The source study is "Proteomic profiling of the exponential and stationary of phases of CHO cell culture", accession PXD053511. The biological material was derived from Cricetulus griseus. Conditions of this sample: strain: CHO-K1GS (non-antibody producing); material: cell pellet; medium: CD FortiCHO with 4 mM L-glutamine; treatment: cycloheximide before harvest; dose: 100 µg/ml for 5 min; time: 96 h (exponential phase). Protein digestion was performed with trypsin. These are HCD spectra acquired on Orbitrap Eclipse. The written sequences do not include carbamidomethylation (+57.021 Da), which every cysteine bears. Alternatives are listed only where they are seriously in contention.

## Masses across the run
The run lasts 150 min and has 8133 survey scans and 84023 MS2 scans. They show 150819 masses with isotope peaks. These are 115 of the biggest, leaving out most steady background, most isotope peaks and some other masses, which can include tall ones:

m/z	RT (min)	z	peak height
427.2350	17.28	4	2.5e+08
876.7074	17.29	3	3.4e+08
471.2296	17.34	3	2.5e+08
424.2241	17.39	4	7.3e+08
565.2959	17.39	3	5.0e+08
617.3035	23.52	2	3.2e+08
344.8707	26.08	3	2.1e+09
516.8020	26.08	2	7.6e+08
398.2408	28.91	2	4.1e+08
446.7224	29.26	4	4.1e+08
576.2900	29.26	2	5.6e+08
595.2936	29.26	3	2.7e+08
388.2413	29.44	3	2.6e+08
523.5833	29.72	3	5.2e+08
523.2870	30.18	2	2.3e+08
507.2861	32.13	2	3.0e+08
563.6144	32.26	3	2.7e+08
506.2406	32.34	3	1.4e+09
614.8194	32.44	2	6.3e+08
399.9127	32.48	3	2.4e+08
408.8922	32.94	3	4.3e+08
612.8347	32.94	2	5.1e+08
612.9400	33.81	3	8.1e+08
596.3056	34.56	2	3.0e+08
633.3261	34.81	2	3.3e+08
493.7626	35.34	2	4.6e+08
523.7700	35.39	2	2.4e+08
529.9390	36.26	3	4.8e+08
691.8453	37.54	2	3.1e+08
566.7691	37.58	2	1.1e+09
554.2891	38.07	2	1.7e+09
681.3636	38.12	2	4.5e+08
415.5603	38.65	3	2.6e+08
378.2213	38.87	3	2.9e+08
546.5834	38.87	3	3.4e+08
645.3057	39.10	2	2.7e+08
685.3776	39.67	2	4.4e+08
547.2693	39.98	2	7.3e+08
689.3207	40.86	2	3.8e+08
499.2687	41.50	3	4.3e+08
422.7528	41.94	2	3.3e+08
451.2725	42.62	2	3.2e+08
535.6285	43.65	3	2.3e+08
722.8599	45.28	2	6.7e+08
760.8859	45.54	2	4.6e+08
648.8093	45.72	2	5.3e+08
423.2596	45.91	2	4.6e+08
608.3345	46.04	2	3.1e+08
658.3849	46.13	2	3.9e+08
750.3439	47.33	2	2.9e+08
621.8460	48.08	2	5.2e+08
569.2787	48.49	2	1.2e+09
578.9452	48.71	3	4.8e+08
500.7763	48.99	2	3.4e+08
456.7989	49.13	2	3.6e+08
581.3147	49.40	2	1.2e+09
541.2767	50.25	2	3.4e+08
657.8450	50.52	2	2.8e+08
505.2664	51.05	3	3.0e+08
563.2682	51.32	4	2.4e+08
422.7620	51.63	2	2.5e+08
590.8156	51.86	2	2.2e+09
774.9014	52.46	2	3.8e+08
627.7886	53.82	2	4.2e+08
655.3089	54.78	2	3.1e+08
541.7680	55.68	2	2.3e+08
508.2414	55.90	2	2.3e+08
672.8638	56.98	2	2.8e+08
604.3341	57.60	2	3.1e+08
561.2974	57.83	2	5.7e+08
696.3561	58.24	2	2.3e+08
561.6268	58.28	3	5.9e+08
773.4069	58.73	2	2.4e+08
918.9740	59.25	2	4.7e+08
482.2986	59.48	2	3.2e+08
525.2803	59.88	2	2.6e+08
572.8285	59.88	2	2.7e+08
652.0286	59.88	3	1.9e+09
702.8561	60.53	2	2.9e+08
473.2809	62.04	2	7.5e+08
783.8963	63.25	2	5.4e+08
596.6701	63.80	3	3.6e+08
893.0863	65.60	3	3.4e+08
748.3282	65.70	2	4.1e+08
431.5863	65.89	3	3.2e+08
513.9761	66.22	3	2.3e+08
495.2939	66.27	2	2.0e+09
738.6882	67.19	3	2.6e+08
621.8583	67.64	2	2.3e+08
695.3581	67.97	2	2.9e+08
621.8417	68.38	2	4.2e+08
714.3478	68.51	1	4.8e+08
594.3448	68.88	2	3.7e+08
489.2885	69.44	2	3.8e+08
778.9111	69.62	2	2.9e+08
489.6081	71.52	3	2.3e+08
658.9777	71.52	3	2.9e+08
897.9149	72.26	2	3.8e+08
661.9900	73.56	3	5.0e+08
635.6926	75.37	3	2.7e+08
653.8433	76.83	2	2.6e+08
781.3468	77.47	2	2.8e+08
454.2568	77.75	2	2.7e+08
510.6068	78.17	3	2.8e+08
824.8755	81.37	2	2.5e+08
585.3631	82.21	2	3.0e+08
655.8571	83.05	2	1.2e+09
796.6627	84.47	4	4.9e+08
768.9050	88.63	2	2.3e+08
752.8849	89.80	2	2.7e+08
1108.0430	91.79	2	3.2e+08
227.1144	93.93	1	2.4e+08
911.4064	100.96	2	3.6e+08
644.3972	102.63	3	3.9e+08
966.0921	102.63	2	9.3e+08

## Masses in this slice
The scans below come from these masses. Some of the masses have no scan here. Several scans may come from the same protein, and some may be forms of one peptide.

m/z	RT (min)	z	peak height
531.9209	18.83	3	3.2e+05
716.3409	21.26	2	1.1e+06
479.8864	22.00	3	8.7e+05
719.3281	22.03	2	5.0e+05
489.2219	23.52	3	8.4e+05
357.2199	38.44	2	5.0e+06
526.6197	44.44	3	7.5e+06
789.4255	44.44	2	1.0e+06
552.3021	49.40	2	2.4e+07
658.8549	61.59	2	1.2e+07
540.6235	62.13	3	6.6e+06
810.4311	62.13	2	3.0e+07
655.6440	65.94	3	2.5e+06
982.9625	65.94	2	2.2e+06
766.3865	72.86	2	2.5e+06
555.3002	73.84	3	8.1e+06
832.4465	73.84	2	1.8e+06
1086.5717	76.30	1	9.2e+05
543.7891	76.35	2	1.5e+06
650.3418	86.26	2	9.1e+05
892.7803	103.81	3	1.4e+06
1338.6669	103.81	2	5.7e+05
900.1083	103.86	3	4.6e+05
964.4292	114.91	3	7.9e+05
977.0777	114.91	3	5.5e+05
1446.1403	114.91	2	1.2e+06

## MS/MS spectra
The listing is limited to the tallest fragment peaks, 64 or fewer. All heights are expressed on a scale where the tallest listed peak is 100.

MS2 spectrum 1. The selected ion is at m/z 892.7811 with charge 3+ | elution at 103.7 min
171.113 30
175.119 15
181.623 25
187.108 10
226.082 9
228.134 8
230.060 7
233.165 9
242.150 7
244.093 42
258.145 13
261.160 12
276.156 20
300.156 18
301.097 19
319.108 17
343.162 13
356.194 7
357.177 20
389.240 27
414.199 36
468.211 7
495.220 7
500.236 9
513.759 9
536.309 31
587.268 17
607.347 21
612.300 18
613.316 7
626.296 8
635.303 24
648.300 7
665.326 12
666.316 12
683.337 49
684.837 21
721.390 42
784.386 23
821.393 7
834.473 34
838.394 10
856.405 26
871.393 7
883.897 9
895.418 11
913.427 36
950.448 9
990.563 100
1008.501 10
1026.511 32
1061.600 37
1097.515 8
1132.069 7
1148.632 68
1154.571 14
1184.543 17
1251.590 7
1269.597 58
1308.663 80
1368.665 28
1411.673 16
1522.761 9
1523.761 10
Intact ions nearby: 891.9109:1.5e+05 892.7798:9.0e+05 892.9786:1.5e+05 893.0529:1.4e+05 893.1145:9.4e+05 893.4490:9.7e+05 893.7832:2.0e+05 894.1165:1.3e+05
What each peak is:
ion	m/z
y(2)	276.156
y(3)	389.240
y(4)	536.309
y(5)	607.347
y(6)	721.390
y(7)	834.473
y(9)	990.563
y(10)	1061.600
y(11)	1148.632
y(12)	1308.663
y(14)	1522.761
y(21)^2	1132.069
b(2)	171.113
b(3)	300.156
b(4)	414.199
b(6)	612.300
b(7)	683.337
b(8)	784.386
b(9)	913.427
b(10)	1026.511
b(11)	1154.571
b(12)	1269.597
b(13)	1368.665
y(2)-H2O	258.145
b(7)-H2O	665.326
b(7)-NH3	666.316
b(9)-H2O	895.418
b(10)-H2O	1008.501
b(12)-H2O	1251.590
int(EN-H2O)	226.082
int(LN)	228.134
int(FL-CO)	233.165
int(IQ)	242.150
int(EN)	244.093
int(FL)	261.160
int(CSA-H2O)	301.097
int(CSA)	319.108
int(VEN)	343.162
int(GLNA)	356.194
int(IQD)	357.177
int(PTATE)	500.236
int(PTATEI)	613.316
y(14) M+1	1523.761
First choice: AVENPTATEIQDVCSAVGLNAFLEK - 99%

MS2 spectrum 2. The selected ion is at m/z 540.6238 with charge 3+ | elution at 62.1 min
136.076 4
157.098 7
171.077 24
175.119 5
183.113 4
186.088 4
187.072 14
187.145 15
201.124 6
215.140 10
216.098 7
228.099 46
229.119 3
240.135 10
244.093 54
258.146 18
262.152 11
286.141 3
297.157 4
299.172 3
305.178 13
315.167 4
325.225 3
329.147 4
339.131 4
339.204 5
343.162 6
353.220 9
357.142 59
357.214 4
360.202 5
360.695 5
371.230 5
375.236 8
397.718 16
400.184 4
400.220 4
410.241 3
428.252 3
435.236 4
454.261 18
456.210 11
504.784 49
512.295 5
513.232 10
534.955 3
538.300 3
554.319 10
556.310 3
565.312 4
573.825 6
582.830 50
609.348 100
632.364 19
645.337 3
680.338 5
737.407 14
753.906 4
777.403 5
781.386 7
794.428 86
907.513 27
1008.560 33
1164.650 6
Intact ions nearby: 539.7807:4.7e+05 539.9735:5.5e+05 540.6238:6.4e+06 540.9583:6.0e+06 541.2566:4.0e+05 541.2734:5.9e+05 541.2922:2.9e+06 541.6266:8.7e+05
What each peak is:
ion	m/z
y(1)	175.119
y(2)	262.152
y(3)	375.236
y(4)	512.295
y(5)	609.348
y(5)^2	305.178
y(6)	737.407
y(7)	794.428
y(7)^2	397.718
y(8)	907.513
y(8)^2	454.261
y(9)	1008.560
y(9)^2	504.784
y(10)^2	554.319
y(11)	1164.650
y(11)^2	582.830
y(12)^2	632.364
y(15)^2	753.906
b(2)	171.077
b(3)	228.099
b(4)	357.142
b(5)	456.210
b(6)	513.232
y(6)-H2O^2	360.202
y(6)-NH3^2	360.695
y(7)-NH3	777.403
y(11)-H2O^2	573.825
b(4)-H2O	339.131
a(4)	329.147
int(VG)	157.098
int(VT-H2O)	183.113
int(GQ)	186.088
int(GE)	187.072
int(TL-CO)	187.145
int(VT)	201.124
int(TL)	215.140
int(EV)	229.119
int(GVT-H2O)	240.135
int(GGE)	244.093
int(GVT)	258.146
int(GEV)	286.141
int(LGQ)	299.172
int(GGEV)	343.162
int(VGVT)	357.214
int(GVTL)	371.230
int(TLGQ)	400.220
int(PHLS)	435.236
First choice: (+42.01)-AGGEVGVTLGQPHLSR - 99%

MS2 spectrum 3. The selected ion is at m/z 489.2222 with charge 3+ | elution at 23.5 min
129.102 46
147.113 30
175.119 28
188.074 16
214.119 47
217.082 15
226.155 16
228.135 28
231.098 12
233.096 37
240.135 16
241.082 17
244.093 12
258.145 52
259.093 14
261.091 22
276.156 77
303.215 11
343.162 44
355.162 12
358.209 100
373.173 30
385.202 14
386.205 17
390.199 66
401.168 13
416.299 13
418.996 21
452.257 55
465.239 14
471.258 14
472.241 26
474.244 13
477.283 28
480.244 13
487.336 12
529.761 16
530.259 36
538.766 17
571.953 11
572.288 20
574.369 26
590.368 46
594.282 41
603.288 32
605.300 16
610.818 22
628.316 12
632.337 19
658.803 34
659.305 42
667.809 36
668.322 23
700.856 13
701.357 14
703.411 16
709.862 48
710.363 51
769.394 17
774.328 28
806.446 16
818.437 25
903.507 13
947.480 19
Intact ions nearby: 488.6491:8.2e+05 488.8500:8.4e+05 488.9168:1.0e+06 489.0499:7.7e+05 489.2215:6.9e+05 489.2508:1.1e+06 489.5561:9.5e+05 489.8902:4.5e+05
What each peak is:
ion	m/z
y(1)	175.119
y(2)	303.215
y(3)	416.299
y(4)	487.336
y(5)	574.369
y(6)	703.411
y(7)	818.437
y(8)	947.480
y(8)^2	474.244
y(9)^2	538.766
y(10)^2	603.288
y(11)^2	667.809
b(2)	261.091
y(8)-H2O^2	465.239
y(9)-H2O^2	529.761
y(10)-H2O^2	594.282
y(11)-H2O^2	658.803
a(2)	233.096
First choice: MEEEEDESALKR - 99%
Another precursor seems to contribute: KPPPGLTDEGDPGGK (3+, m/z 488.92): y(1) 147.113, b(2) 226.155, y(4) 358.209, b(5) 477.283, y(6) 530.259, b(6) 590.368, y(7) 659.305, y(8) 774.328, b(8) 806.446

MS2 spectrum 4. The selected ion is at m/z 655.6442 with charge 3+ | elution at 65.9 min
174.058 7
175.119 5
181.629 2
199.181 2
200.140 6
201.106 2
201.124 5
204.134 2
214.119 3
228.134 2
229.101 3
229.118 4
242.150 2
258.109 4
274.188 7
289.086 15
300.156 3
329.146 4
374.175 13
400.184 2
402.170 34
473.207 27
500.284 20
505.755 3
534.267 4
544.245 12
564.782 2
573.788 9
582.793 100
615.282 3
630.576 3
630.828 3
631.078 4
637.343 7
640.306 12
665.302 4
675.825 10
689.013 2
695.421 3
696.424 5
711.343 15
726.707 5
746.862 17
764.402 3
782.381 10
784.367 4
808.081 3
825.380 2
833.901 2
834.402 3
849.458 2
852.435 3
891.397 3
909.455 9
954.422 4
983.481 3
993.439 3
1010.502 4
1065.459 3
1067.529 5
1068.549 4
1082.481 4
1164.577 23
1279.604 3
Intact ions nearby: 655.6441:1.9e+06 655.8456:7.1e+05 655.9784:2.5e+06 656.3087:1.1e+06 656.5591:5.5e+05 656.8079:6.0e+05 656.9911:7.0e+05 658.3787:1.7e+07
What each peak is:
ion	m/z
y(1)	175.119
y(2)	274.188
y(4)	500.284
y(5)	637.343
y(7)	852.435
y(8)	909.455
y(9)	1010.502
y(9)^2	505.755
y(10)	1067.529
y(10)^2	534.267
y(11)	1164.577
y(11)^2	582.793
y(12)	1279.604
y(12)^2	640.306
y(13)^2	675.825
y(14)^2	711.343
y(15)^2	746.862
y(16)^2	782.381
b(1)	174.058
b(2)	289.086
b(3)	402.170
b(4)	473.207
b(5)	544.245
b(6)	615.282
y(11)-H2O^2	573.788
a(3)	374.175
int(DL-CO)	201.124
int(AAA)	214.119
int(DL)	229.118
int(AAD)	258.109
int(DLA)	300.156
int(AAAD)	329.146
int(PGTGS)	400.184
First choice: (+42.01)-MDLAAAADPGTGSQHPEVR - 99%

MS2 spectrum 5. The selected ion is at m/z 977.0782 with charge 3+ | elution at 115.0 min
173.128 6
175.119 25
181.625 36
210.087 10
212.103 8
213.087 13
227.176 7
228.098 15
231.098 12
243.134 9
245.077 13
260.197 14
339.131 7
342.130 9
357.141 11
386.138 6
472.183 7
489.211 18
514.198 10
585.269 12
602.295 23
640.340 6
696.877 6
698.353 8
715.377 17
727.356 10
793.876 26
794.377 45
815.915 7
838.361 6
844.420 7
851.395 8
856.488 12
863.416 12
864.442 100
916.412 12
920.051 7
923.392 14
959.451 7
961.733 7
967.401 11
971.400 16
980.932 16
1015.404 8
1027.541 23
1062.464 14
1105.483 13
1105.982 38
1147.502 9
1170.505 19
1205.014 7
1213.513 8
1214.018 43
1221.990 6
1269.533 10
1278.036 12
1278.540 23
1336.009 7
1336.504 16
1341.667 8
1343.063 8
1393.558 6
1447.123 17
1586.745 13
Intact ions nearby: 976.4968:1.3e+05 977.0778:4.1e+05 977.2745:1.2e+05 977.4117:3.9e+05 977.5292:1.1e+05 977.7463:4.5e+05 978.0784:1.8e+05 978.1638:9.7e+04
What each peak is:
ion	m/z
y(8)	1015.404
y(13)	1586.745
b(3)-H2O	228.098
b(4)-H2O	357.141
p-NH3^3	971.400
First choice: GSTEESESYEEDPYLVVNPNYLLED, carrying a calcium ion in place of two protons (+37.947 Da) at an undetermined site - 40% / ISSYTSYPM(+15.99)HDFYRCHTCNTTDR via the M+1 peak - 5%

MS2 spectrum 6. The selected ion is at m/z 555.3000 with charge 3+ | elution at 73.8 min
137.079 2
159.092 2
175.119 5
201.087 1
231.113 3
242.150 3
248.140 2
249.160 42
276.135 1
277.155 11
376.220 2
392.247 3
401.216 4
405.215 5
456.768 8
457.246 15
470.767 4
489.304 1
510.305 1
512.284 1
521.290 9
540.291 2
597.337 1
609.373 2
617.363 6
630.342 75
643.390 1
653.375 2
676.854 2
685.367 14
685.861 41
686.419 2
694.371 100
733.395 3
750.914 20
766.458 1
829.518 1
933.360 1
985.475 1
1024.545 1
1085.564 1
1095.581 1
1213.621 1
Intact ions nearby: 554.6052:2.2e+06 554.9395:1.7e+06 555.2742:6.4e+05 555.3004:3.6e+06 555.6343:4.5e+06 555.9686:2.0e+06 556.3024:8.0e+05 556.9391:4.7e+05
What each peak is:
ion	m/z
y(1)	175.119
y(3)	401.216
y(6)^2	392.247
y(7)^2	456.768
y(8)^2	521.290
y(10)^2	630.342
y(11)^2	694.371
y(12)^2	750.914
b(2)	277.155
b(3)	405.215
y(4)-NH3	540.291
y(5)-NH3	653.375
y(6)-NH3	766.458
y(8)-NH3	1024.545
y(8)-H2O^2	512.284
y(9)-NH3	1095.581
y(11)-H2O^2	685.367
y(11)-NH3^2	685.861
a(2)	249.160
int(AE)	201.087
int(LQ)	242.150
int(QF-CO)	248.140
int(QF)	276.135
First choice: YLQFAEELIRPER - 99%

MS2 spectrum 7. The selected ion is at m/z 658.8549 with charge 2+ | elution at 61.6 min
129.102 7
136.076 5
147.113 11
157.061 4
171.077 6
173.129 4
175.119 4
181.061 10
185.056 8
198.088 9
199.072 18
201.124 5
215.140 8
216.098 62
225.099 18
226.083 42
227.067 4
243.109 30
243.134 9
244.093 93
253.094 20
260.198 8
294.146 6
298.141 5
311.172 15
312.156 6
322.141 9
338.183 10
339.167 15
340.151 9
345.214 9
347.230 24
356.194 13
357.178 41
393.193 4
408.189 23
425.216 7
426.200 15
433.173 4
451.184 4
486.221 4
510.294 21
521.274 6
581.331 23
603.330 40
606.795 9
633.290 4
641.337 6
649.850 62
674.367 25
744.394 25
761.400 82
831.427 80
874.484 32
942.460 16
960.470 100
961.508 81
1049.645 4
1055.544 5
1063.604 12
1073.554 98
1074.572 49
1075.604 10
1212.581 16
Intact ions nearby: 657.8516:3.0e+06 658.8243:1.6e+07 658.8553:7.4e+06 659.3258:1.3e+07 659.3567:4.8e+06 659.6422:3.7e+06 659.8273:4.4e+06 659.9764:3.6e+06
What each peak is:
ion	m/z
y(1)	175.119
y(3)	393.193
y(5)	603.330
y(6)	674.367
y(7)	761.400
y(8)	874.484
y(9)	961.508
b(2)	243.109
b(3)	356.194
b(2)-H2O	225.099
b(2)-NH3	226.083
b(3)-H2O	338.183
b(3)-NH3	339.167
b(4)-H2O	425.216
b(4)-NH3	426.200
p-H2O^2	649.850
First choice: QNISLSAPIMSR - 99%

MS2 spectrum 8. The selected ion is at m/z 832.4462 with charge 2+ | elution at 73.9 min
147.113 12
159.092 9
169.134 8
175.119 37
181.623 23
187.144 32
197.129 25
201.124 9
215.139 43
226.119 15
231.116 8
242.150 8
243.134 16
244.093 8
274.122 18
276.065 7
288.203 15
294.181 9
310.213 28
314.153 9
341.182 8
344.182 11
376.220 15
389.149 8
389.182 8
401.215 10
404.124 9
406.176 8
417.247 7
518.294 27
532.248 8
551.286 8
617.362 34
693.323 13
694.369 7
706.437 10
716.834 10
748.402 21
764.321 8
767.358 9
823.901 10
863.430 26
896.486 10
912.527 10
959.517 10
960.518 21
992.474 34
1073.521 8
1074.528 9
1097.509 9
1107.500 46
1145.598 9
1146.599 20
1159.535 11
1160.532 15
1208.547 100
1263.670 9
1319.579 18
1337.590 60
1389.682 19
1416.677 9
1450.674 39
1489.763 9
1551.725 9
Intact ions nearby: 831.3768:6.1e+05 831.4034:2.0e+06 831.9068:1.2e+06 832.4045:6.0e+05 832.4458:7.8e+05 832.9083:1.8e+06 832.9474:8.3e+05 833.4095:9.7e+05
Same neutral mass as scan 6, at another charge and at about the same time. Recurring here: scan 6's y(1), y(3) and y(11)^2.
What each peak is:
ion	m/z
y(1)	175.119
y(3)	401.215
y(7)	912.527
y(11)^2	694.369
b(10)	1263.670
b(12)	1489.763
First choice: YLQFAEELIRPER - 90%
Another precursor seems to contribute: ITLETDEDMVTEIR (2+, m/z 832.91): b(2) 215.139, y(2) 288.203, y(3) 417.247, y(4) 518.294, y(5) 617.362, y(6) 748.402, y(7) 863.430, y(8) 992.474, y(9) 1107.500, y(10) 1208.547, y(11) 1337.590, y(12) 1450.674, y(13) 1551.725

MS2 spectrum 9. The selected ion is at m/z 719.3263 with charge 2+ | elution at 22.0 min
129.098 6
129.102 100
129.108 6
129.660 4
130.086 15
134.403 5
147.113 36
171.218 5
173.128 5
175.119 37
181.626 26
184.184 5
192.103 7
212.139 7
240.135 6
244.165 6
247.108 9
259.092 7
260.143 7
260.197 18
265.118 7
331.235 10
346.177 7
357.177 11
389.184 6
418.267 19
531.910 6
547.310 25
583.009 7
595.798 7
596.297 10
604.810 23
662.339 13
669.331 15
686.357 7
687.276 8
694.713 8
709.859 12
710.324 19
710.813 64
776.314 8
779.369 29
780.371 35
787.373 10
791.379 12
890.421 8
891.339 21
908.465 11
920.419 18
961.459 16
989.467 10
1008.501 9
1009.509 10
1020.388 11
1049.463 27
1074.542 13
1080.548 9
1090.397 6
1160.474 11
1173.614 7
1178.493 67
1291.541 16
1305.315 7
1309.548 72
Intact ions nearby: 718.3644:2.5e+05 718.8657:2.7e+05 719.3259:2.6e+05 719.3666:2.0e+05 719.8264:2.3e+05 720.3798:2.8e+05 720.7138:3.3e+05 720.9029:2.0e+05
What each peak is:
ion	m/z
y(1)	147.113
y(2)	260.197
y(3)	331.235
y(4)	418.267
y(5)	547.310
y(6)	662.339
y(7)	791.379
y(8)	920.419
y(9)	1049.463
y(11)	1309.548
b(2)	260.143
b(3)	389.184
b(6)	776.314
b(7)	891.339
b(8)	1020.388
b(11)	1291.541
y(1)-H2O	129.102
y(1)-NH3	130.086
b(9)-NH3	1090.397
p-H2O^2	710.324
p-NH3^2	710.813
int(EE)	259.092
First choice: KMEEEEDESALK - 99%

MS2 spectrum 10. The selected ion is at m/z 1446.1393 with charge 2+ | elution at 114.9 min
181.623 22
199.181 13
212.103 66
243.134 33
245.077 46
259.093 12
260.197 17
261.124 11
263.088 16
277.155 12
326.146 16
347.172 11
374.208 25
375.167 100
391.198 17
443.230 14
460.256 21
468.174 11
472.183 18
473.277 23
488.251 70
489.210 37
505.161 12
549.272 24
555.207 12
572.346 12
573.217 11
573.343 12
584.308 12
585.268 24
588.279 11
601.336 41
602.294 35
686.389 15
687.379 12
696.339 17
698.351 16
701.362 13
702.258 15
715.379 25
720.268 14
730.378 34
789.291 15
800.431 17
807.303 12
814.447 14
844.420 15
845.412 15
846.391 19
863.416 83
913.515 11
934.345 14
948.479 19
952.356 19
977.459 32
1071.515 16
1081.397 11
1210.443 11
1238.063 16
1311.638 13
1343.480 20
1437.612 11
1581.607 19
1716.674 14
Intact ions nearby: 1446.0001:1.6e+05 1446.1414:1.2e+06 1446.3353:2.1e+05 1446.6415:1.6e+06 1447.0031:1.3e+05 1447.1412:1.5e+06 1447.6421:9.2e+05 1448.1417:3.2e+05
What each peak is:
ion	m/z
y(2)	263.088
y(7)	863.416
y(8)	977.459
b(7)	720.268
b(8)	807.303
b(12)	1343.480
b(15)	1716.674
y(2)-H2O	245.077
y(7)-H2O	845.412
y(7)-NH3	846.391
b(6)-H2O	573.217
b(7)-H2O	702.258
b(8)-H2O	789.291
b(9)-H2O	952.356
b(10)-H2O	1081.397
b(11)-H2O	1210.443
p-NH3^2	1437.612
int(NPN)	326.146
int(PYL)	374.208
int(PNY)	375.167
int(NYL)	391.198
int(PYLV)	473.277
int(PNYL)	488.251
int(NPNY)	489.210
int(PYLVV)	572.346
int(PNYLL)	601.336
int(PYLVVN)	686.389
int(PNYLLE)	730.378
First choice: GSTEESESYEEDPYLVVNPNYLLED - 90%

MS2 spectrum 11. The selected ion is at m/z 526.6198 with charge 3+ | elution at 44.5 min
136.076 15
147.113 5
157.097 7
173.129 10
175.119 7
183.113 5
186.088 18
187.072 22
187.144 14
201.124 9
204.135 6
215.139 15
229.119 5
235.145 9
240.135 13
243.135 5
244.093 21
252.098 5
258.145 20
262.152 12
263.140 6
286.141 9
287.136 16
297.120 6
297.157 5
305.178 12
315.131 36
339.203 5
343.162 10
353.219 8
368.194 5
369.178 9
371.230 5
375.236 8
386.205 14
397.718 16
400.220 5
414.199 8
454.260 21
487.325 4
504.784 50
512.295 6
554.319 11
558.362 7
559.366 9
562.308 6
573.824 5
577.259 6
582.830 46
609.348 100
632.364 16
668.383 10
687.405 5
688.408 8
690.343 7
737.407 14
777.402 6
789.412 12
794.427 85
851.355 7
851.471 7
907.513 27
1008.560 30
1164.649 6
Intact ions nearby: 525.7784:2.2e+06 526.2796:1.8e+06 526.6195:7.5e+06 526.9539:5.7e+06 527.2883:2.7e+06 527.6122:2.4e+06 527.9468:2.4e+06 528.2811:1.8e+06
Compared with scan 2, the neutral mass is about 42.01 Da lighter. Recurring here: that scan's y(8), y(8)^2, y(9), y(9)^2, y(10)^2, y(11), y(11)^2 and y(12)^2. Moved by the same mass: scan 2's b(3) to 186.088, b(4) to 315.131, b(5) to 414.199.
What each peak is:
ion	m/z
y(1)	175.119
y(2)	262.152
y(3)	375.236
y(4)	512.295
y(5)	609.348
y(5)^2	305.178
y(6)	737.407
y(7)	794.427
y(7)^2	397.718
y(8)	907.513
y(8)^2	454.260
y(9)	1008.560
y(9)^2	504.784
y(10)^2	554.319
y(11)	1164.649
y(11)^2	582.830
y(12)^2	632.364
b(3)	186.088
b(4)	315.131
b(5)	414.199
y(7)-NH3	777.402
y(11)-H2O^2	573.824
b(4)-H2O	297.120
a(4)	287.136
a(5)	386.205
int(VG)	157.097
int(VT-CO)	173.129
int(VT-H2O)	183.113
int(GE)	187.072
int(TL-CO)	187.144
int(VT)	201.124
int(TL)	215.139
int(EV)	229.119
int(GVT-H2O)	240.135
int(GGE)	244.093
int(GVT)	258.145
int(GEV)	286.141
int(GGEV)	343.162
int(GVTL)	371.230
int(TLGQ)	400.220
First choice: AGGEVGVTLGQPHLSR - 99%

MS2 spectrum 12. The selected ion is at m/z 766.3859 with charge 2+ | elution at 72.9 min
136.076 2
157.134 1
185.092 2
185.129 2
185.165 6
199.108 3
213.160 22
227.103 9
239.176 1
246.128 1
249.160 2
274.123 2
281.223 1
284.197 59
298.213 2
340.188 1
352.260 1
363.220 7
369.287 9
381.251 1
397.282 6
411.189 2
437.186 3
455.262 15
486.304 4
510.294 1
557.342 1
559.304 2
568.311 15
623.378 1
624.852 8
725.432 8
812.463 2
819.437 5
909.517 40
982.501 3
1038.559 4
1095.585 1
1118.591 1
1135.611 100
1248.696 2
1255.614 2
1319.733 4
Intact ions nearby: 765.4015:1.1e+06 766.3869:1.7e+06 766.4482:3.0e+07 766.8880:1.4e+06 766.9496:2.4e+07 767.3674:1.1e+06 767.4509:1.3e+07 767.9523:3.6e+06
What each peak is:
ion	m/z
y(7)	819.437
y(8)	982.501
y(9)	1095.585
y(10)	1255.614
b(3)	437.186
a(2)	249.160
Y immonium	136.076
First choice: YICIYPAYLNNK - 90%
Another precursor seems to contribute: VLALPEPSPAAPTLR (2+, m/z 766.45): b(2) 213.160, b(3) 284.197, b(4) 397.282, y(4) 486.304, y(5) 557.342, b(6) 623.378, y(7) 725.432, y(8) 812.463, y(9) 909.517, y(10) 1038.559, y(11) 1135.611, y(12) 1248.696, y(13) 1319.733

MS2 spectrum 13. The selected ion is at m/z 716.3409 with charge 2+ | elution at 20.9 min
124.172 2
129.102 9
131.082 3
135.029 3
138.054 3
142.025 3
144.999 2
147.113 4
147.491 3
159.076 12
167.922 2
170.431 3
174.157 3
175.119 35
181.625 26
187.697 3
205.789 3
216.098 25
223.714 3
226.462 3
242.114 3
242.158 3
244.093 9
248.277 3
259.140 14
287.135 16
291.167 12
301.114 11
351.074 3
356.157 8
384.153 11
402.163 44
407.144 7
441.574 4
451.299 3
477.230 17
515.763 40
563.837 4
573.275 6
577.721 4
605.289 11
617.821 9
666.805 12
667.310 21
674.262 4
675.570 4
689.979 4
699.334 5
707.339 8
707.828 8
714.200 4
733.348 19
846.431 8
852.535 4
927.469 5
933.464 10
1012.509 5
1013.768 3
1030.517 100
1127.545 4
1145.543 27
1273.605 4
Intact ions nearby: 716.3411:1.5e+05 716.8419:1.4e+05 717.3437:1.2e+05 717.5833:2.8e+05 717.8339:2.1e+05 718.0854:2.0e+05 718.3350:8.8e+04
What each peak is:
ion	m/z
y(1)	147.113
y(3)	291.167
y(5)	477.230
y(6)	605.289
y(7)	733.348
y(8)	846.431
y(9)	933.464
y(10)	1030.517
y(10)^2	515.763
y(11)	1145.543
y(11)^2	573.275
y(13)	1273.605
b(2)	159.076
b(3)	216.098
b(4)	287.135
b(5)	402.163
b(8)	699.334
y(1)-H2O	129.102
y(10)-H2O	1012.509
b(5)-H2O	384.153
a(2)	131.082
a(4)	259.140
p-H2O^2	707.339
p-NH3^2	707.828
int(GAD)	244.093
int(GGAD)	301.114
First choice: TGGADPSLQQGEGSK - 99%

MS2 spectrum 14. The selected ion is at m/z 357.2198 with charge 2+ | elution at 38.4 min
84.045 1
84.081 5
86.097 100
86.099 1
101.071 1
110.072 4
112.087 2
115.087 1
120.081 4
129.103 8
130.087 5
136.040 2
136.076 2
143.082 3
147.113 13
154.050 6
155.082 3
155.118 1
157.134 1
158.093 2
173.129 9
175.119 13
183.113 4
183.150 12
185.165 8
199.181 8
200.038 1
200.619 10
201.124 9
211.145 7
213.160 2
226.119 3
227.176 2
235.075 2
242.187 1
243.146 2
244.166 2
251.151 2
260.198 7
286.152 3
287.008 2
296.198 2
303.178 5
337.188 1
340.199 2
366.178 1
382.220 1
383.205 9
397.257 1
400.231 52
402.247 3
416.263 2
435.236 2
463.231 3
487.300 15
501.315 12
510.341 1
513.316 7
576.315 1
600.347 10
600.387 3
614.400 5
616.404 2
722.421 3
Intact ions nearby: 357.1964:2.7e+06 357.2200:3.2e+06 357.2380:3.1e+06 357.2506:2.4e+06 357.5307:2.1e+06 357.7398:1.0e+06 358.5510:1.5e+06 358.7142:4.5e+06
What each peak is:
ion	m/z
y(1)	175.119
y(3)	303.178
y(4)	400.231
y(4)^2	200.619
y(5)	513.316
y(6)	600.347
b(2)	201.124
y(1)-NH3	158.093
y(3)-NH3	286.152
y(4)-H2O	382.220
y(4)-NH3	383.205
b(2)-H2O	183.113
b(3)-H2O	296.198
a(2)	173.129
int(PG)	155.082
int(IP-CO)	183.150
int(IP)	211.145
int(PGA)	226.119
L/I immonium	86.097
R-NH3 immonium	112.087
First choice: LSIPGAR - 99%

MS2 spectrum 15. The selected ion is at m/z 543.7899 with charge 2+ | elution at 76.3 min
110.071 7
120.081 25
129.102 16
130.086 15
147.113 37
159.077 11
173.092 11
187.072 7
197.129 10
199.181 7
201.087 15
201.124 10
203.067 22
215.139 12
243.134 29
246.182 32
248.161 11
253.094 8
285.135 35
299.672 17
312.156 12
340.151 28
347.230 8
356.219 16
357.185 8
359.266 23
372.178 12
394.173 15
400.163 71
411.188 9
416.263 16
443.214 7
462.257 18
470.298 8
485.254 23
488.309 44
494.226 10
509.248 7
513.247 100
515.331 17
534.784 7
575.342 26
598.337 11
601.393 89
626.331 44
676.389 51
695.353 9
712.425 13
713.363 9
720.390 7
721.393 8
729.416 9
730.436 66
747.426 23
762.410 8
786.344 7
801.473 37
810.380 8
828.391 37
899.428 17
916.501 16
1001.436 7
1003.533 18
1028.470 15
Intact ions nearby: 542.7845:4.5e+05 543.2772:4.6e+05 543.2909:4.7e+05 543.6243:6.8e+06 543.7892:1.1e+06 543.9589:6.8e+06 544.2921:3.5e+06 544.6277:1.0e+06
What each peak is:
ion	m/z
y(1)	147.113
y(2)	248.161
y(3)	347.230
y(4)	462.257
y(5)	575.342
y(6)	676.389
y(7)	747.426
b(3)	340.151
b(4)	411.188
y(1)-H2O	129.102
y(1)-NH3	130.086
y(7)-H2O	729.416
b(5)-H2O	494.226
a(3)	312.156
p-H2O^2	534.784
First choice: (-17.03)-QDLATLDVTK - 99%
Another precursor seems to contribute: FHDIISDAEIEIVK (3+, m/z 543.62): y(2) 246.182, b(2) 285.135, y(3) 359.266, b(3) 400.163, y(4) 488.309, b(4) 513.247, y(5) 601.393, b(5) 626.331, b(6) 713.363, y(6) 730.436, y(7) 801.473, b(7) 828.391, b(8) 899.428, y(8) 916.501, y(9) 1003.533, b(9) 1028.470

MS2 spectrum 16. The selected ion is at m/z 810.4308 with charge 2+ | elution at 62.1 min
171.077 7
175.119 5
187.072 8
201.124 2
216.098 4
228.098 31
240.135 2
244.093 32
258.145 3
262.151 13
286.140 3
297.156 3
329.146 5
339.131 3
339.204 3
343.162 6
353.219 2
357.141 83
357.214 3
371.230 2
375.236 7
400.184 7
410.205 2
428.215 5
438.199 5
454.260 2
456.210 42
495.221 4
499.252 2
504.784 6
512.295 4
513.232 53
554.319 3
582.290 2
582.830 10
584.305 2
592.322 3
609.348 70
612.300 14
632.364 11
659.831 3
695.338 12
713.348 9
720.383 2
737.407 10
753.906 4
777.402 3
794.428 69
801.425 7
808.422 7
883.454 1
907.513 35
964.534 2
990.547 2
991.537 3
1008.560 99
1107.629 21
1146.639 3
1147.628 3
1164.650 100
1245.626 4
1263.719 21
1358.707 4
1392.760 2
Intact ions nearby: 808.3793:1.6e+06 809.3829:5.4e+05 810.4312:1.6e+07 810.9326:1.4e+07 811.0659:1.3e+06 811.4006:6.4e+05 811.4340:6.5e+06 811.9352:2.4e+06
The same neutral mass as scan 2, in a different charge state and at about the same time. Shared peaks include scan 2's y(8)^2, y(9), y(9)^2, y(10)^2, y(11), y(11)^2, y(12)^2 and y(15)^2.
What each peak is:
ion	m/z
y(1)	175.119
y(2)	262.151
y(3)	375.236
y(4)	512.295
y(5)	609.348
y(6)	737.407
y(7)	794.428
y(8)	907.513
y(8)^2	454.260
y(9)	1008.560
y(9)^2	504.784
y(10)	1107.629
y(10)^2	554.319
y(11)	1164.650
y(11)^2	582.830
y(12)	1263.719
y(12)^2	632.364
y(13)	1392.760
y(15)^2	753.906
b(2)	171.077
b(3)	228.098
b(4)	357.141
b(5)	456.210
b(6)	513.232
b(7)	612.300
b(8)	713.348
b(10)	883.454
b(13)	1245.626
b(14)	1358.707
y(5)-NH3	592.322
y(6)-NH3	720.383
y(7)-NH3	777.402
y(9)-H2O	990.547
y(9)-NH3	991.537
y(11)-H2O	1146.639
y(11)-NH3	1147.628
b(4)-H2O	339.131
b(5)-H2O	438.199
b(6)-H2O	495.221
b(8)-H2O	695.338
b(9)-H2O	808.422
a(4)	329.146
a(5)	428.215
a(7)	584.305
p-H2O^2	801.425
int(GE)	187.072
int(VT)	201.124
int(GVT-H2O)	240.135
int(GGE)	244.093
int(GVT)	258.145
int(GEV)	286.140
int(GGEV)	343.162
int(VGVT)	357.214
int(GVTL)	371.230
First choice: (+42.01)-AGGEVGVTLGQPHLSR - 99%

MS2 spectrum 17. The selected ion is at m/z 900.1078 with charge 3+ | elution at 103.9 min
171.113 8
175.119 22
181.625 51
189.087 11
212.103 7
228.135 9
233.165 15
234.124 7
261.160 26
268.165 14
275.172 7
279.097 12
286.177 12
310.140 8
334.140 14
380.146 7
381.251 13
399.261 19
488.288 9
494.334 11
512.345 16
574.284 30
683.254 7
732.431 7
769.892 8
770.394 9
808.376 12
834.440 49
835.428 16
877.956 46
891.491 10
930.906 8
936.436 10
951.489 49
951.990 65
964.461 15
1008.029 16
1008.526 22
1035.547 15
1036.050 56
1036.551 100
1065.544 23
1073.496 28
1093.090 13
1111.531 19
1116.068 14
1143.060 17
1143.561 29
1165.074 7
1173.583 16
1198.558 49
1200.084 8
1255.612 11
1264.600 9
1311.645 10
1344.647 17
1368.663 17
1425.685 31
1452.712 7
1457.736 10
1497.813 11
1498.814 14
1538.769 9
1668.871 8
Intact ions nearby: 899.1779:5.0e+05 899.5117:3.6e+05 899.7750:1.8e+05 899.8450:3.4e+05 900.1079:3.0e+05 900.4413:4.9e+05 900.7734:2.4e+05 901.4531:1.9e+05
What each peak is:
ion	m/z
y(8)	891.491
y(21)^2	1143.060
y(22)^2	1200.084
y(23)^2	1264.600
b(2)	171.113
y(21)^2 M+1	1143.561
First choice: AVENPTATEIQDVCSAVGLNAFLEK + a sodium ion in place of a proton (+21.982 Da) (site open) - 25% / HATNFTPSGQPRREEAVNALCWR via the M+1 peak - 20%

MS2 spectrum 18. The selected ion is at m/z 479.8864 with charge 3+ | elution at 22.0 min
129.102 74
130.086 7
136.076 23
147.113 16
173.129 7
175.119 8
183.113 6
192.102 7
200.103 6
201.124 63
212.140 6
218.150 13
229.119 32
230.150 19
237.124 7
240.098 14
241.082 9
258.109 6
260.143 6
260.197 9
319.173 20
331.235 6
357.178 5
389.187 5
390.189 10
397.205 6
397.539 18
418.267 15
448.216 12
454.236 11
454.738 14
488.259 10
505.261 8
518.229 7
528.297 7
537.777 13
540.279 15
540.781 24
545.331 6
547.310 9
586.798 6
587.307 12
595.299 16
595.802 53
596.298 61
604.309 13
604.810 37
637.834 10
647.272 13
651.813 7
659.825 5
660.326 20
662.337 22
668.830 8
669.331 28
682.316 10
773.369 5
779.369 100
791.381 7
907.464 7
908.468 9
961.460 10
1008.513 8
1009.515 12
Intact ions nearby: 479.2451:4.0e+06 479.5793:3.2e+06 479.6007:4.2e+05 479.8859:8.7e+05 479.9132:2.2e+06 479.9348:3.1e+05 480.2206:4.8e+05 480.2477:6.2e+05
The same neutral mass as scan 9, at another charge and at about the same time. The peaks in common include that scan's b(3), y(1), y(2), y(3), y(4), y(5), y(6) and y(7).
What each peak is:
ion	m/z
y(1)	147.113
y(2)	260.197
y(3)	331.235
y(4)	418.267
y(5)	547.310
y(6)	662.337
y(7)	791.381
b(2)	260.143
b(3)	389.187
b(4)	518.229
b(5)	647.272
y(1)-H2O	129.102
y(1)-NH3	130.086
y(4)-NH3^2	201.124
y(7)-H2O	773.369
First choice: KMEEEEDESALK - 99%
Another precursor seems to contribute: VEQATKPSFESGR (3+, m/z 479.25): y(1) 175.119, b(2) 229.119, y(3) 319.173, b(3) 357.178, y(4) 448.216, y(6) 682.316, y(7) 779.369, y(8) 907.464, y(9) 1008.513

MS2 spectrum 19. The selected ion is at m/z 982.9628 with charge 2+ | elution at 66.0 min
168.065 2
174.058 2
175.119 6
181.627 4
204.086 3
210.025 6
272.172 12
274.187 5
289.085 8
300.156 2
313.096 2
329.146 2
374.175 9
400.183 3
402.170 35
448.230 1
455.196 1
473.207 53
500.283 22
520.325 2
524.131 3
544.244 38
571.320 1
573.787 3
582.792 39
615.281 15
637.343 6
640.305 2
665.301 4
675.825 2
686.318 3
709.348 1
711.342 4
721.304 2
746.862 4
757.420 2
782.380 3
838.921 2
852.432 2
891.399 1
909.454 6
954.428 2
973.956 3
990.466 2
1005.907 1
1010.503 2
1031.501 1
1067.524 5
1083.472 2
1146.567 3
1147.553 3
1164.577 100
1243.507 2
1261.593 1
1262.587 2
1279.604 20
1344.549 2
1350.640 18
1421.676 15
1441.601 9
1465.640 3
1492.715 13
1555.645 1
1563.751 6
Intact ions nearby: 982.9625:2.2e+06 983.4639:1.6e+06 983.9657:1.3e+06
The same neutral mass as scan 4, in a different charge state and at about the same time. The peaks in common include that scan's y(11), y(11)^2, y(12), y(12)^2, y(13)^2, y(14)^2, y(15)^2 and y(16)^2.
What each peak is:
ion	m/z
y(1)	175.119
y(2)	274.187
y(4)	500.283
y(5)	637.343
y(7)	852.432
y(8)	909.454
y(9)	1010.503
y(10)	1067.524
y(11)	1164.577
y(11)^2	582.792
y(12)	1279.604
y(12)^2	640.305
y(13)	1350.640
y(13)^2	675.825
y(14)	1421.676
y(14)^2	711.342
y(15)	1492.715
y(15)^2	746.862
y(16)	1563.751
y(16)^2	782.380
y(17)^2	838.921
b(1)	174.058
b(2)	289.085
b(3)	402.170
b(4)	473.207
b(5)	544.244
b(6)	615.281
b(7)	686.318
b(15)	1465.640
y(11)-H2O	1146.567
y(11)-NH3	1147.553
y(11)-H2O^2	573.787
y(12)-H2O	1261.593
y(12)-NH3	1262.587
b(4)-H2O	455.196
a(3)	374.175
p-H2O^2	973.956
int(DLA)	300.156
int(AAAD)	329.146
int(PGTGS)	400.183
First choice: (+42.01)-MDLAAAADPGTGSQHPEVR - 99%

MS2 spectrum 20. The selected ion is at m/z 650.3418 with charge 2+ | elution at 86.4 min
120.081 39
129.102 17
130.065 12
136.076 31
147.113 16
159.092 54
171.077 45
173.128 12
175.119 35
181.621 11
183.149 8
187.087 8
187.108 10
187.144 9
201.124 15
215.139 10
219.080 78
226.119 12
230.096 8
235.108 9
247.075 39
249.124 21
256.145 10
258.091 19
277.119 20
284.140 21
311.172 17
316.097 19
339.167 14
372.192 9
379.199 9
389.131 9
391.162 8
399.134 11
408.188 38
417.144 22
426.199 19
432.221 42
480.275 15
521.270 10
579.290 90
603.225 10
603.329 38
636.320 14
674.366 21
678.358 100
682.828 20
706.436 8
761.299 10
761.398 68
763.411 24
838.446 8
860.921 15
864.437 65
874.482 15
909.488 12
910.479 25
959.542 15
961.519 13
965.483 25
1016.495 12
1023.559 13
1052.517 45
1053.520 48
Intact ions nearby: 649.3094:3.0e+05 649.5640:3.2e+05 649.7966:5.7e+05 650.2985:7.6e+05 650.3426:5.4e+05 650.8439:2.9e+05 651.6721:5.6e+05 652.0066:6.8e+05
Compared with scan 7, this peptide measures about 17.03 Da lighter. Shared peaks include that scan's y(1), y(5), y(6), y(7), y(8) and y(9). Moved by the same mass: that scan's b(3) to 339.167.
What each peak is:
ion	m/z
y(1)	175.119
y(5)	603.329
y(6)	674.366
y(7)	761.398
y(8)	874.482
y(9)	961.519
b(3)	339.167
b(4)	426.199
b(4)-H2O	408.188
b(5)-H2O	521.270
a(3)	311.172
First choice: (-17.03)-QNISLSAPIMSR - 99%
Another precursor seems to contribute: DMSTWVFGAER (2+, m/z 649.80): b(2) 247.075, y(4) 432.221, y(5) 579.290, y(6) 678.358, y(7) 864.437, y(8) 965.483, y(9) 1052.517

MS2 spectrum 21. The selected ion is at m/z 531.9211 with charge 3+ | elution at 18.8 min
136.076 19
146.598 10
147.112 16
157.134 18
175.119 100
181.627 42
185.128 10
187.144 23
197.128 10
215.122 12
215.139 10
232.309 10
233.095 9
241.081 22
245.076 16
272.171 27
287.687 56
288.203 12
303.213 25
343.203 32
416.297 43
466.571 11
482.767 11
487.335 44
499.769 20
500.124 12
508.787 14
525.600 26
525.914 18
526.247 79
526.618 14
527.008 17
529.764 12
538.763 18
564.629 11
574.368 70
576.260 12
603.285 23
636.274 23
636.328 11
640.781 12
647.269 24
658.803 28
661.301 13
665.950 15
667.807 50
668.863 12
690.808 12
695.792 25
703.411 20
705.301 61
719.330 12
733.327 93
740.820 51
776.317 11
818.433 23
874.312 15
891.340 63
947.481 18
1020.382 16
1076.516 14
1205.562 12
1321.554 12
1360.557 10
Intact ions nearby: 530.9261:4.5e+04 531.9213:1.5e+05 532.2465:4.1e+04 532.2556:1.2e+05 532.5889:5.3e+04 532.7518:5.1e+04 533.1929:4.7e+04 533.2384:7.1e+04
Relative to scan 3, the neutral mass is about 128.10 Da heavier. The peaks in common include scan 3's y(4), y(5), y(6), y(7), y(8), y(9)^2, y(10)^2 and y(11)^2.
What each peak is:
ion	m/z
y(1)	175.119
y(2)	303.213
y(3)	416.297
y(4)	487.335
y(5)	574.368
y(5)^2	287.687
y(6)	703.411
y(7)	818.433
y(8)	947.481
y(9)	1076.516
y(9)^2	538.763
y(10)	1205.562
y(10)^2	603.285
y(11)^2	667.807
y(12)^2	733.327
b(5)	647.269
b(6)	776.317
b(7)	891.340
b(8)	1020.382
y(6)-H2O^2	343.203
y(9)-H2O^2	529.764
y(11)-H2O^2	658.803
b(7)-NH3	874.312
p-H2O^3	525.914
p-NH3^3	526.247
int(AL-CO)	157.134
int(AL)	185.128
int(ED)	245.076
First choice: KMEEEEDESALKR - 99%

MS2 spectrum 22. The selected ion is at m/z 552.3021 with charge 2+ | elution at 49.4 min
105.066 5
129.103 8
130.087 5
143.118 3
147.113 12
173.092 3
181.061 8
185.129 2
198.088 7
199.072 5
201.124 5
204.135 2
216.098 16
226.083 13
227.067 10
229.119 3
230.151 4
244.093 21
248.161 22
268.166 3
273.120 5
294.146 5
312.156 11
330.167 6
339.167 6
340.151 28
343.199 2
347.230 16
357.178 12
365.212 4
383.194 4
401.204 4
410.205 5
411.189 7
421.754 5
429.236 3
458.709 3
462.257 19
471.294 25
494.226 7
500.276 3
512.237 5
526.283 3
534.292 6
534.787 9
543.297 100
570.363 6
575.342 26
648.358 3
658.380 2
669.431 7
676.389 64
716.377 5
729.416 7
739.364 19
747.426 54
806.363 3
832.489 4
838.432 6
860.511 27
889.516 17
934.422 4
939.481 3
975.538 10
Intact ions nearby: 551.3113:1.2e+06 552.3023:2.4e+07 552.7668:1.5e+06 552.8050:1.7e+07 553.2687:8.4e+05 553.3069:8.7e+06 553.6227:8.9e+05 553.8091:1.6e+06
Compared with scan 15, the neutral mass is about 17.02 Da heavier. Shared peaks include scan 15's y(1), y(2), y(3), y(4), y(5), y(6) and y(7). Shifted by that mass: that scan's b(3) to 357.178.
What each peak is:
ion	m/z
y(1)	147.113
y(2)	248.161
y(3)	347.230
y(4)	462.257
y(5)	575.342
y(6)	676.389
y(7)	747.426
y(8)	860.511
y(9)	975.538
b(2)	244.093
b(3)	357.178
y(1)-H2O	129.103
y(1)-NH3	130.087
y(2)-H2O	230.151
y(6)-H2O	658.380
y(7)-H2O	729.416
y(7)-H2O^2	365.212
y(8)-H2O^2	421.754
b(2)-H2O	226.083
b(2)-NH3	227.067
b(3)-H2O	339.167
b(3)-NH3	340.151
b(4)-H2O	410.205
b(4)-NH3	411.189
b(5)-NH3	512.237
b(7)-H2O	739.364
b(8)-H2O	838.432
b(9)-H2O	939.481
a(2)	216.098
p-H2O^2	543.297
int(AT)	173.092
int(LA)	185.129
int(VT)	201.124
int(DL)	229.119
int(TLD-H2O)	312.156
int(TLD)	330.167
int(DLAT)	401.204
int(TLDV)	429.236
First choice: QDLATLDVTK - 99%
Another precursor seems to contribute: SQGYVVPGIGK (2+, m/z 552.81): y(2) 204.135, b(3) 273.120, y(5) 471.294, y(6) 570.363, y(7) 669.431, y(9) 889.516

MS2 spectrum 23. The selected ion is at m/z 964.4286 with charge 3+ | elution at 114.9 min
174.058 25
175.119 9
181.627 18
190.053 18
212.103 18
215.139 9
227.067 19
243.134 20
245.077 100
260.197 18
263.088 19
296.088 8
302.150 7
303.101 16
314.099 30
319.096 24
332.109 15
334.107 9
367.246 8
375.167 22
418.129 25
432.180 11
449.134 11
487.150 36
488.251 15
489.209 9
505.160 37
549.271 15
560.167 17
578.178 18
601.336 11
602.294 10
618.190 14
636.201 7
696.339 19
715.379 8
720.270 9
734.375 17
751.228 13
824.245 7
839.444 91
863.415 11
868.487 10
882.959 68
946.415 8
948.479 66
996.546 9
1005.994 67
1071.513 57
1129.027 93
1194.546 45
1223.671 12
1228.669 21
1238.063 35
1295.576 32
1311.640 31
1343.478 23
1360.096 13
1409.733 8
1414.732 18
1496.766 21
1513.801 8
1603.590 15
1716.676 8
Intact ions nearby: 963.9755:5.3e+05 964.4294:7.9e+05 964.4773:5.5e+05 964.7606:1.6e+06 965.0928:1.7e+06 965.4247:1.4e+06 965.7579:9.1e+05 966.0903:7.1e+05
The same neutral mass as scan 10, at another charge and at about the same time. Shared peaks include scan 10's b(7), b(12), b(15), y(2) and y(7).
What each peak is:
ion	m/z
y(2)	263.088
y(7)	863.415
b(7)	720.270
b(12)	1343.478
b(14)	1603.590
b(15)	1716.676
y(2)-H2O	245.077
First choice: GSTEESESYEEDPYLVVNPNYLLED - 90%

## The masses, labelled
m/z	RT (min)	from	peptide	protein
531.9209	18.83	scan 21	KMEEEEDESALKR	Mcm6
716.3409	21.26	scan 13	TGGADPSLQQGEGSK	Srp19
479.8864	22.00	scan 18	KMEEEEDESALK	Mcm6
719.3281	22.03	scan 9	KMEEEEDESALK	Mcm6
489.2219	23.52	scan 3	MEEEEDESALKR	Mcm6
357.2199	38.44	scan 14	LSIPGAR	Mcm6
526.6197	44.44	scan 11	AGGEVGVTLGQPHLSR	Eif2s3
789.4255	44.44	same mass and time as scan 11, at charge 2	AGGEVGVTLGQPHLSR	Eif2s3
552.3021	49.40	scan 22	QDLATLDVTK	Eif2s3
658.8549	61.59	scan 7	QNISLSAPIMSR	Mcm6
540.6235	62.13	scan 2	(+42.01)-AGGEVGVTLGQPHLSR	Eif2s3
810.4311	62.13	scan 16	(+42.01)-AGGEVGVTLGQPHLSR	Eif2s3
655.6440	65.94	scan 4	(+42.01)-MDLAAAADPGTGSQHPEVR	Mcm6
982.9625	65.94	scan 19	(+42.01)-MDLAAAADPGTGSQHPEVR	Mcm6
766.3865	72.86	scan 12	YICIYPAYLNNK	Srp19
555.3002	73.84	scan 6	YLQFAEELIRPER	Mcm6
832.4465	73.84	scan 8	YLQFAEELIRPER	Mcm6
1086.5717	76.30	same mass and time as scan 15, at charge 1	(-17.03)-QDLATLDVTK	Eif2s3
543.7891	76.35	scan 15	(-17.03)-QDLATLDVTK	Eif2s3
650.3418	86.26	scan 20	(-17.03)-QNISLSAPIMSR	Mcm6
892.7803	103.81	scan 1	AVENPTATEIQDVCSAVGLNAFLEK	Srp19
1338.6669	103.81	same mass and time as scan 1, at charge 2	AVENPTATEIQDVCSAVGLNAFLEK	Srp19
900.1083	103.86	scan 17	AVENPTATEIQDVCSAVGLNAFLEK with a sodium ion in place of a proton (+21.982 Da); the site is not settled (only a guess)	Srp19, if the peptide is right
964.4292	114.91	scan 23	GSTEESESYEEDPYLVVNPNYLLED	Mcm6
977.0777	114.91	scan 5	GSTEESESYEEDPYLVVNPNYLLED, carrying a calcium ion in place of two protons (+37.947 Da) at an undetermined site (only a guess)	Mcm6, if the peptide is right
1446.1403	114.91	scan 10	GSTEESESYEEDPYLVVNPNYLLED	Mcm6

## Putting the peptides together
- Scans 1, 12 and 13: 3 peptides of Signal recognition particle 19 kDa protein (Srp19, A0A3L7I977). These scans cover residues 15-26, 40-64 and 122-136 of its 144 residues. Scan 17 may belong here too.
- Scans 2, 11, 15, 16 and 22: 2 peptides of protein-synthesizing GTPase (Eif2s3, G3HQ45). These scans cover residues 2-27 of its 472 residues.
- Scans 3, 4, 6, 7, 8, 9, 10, 14, 18, 19, 20, 21 and 23: 8 peptides of DNA replication licensing factor MCM6 (Mcm6, A0A8C2MPK3). These scans cover residues 1-19, 46-58, 257-263, 518-529, 733-745 and 797-821 of its 821 residues. Scan 5 may belong here too.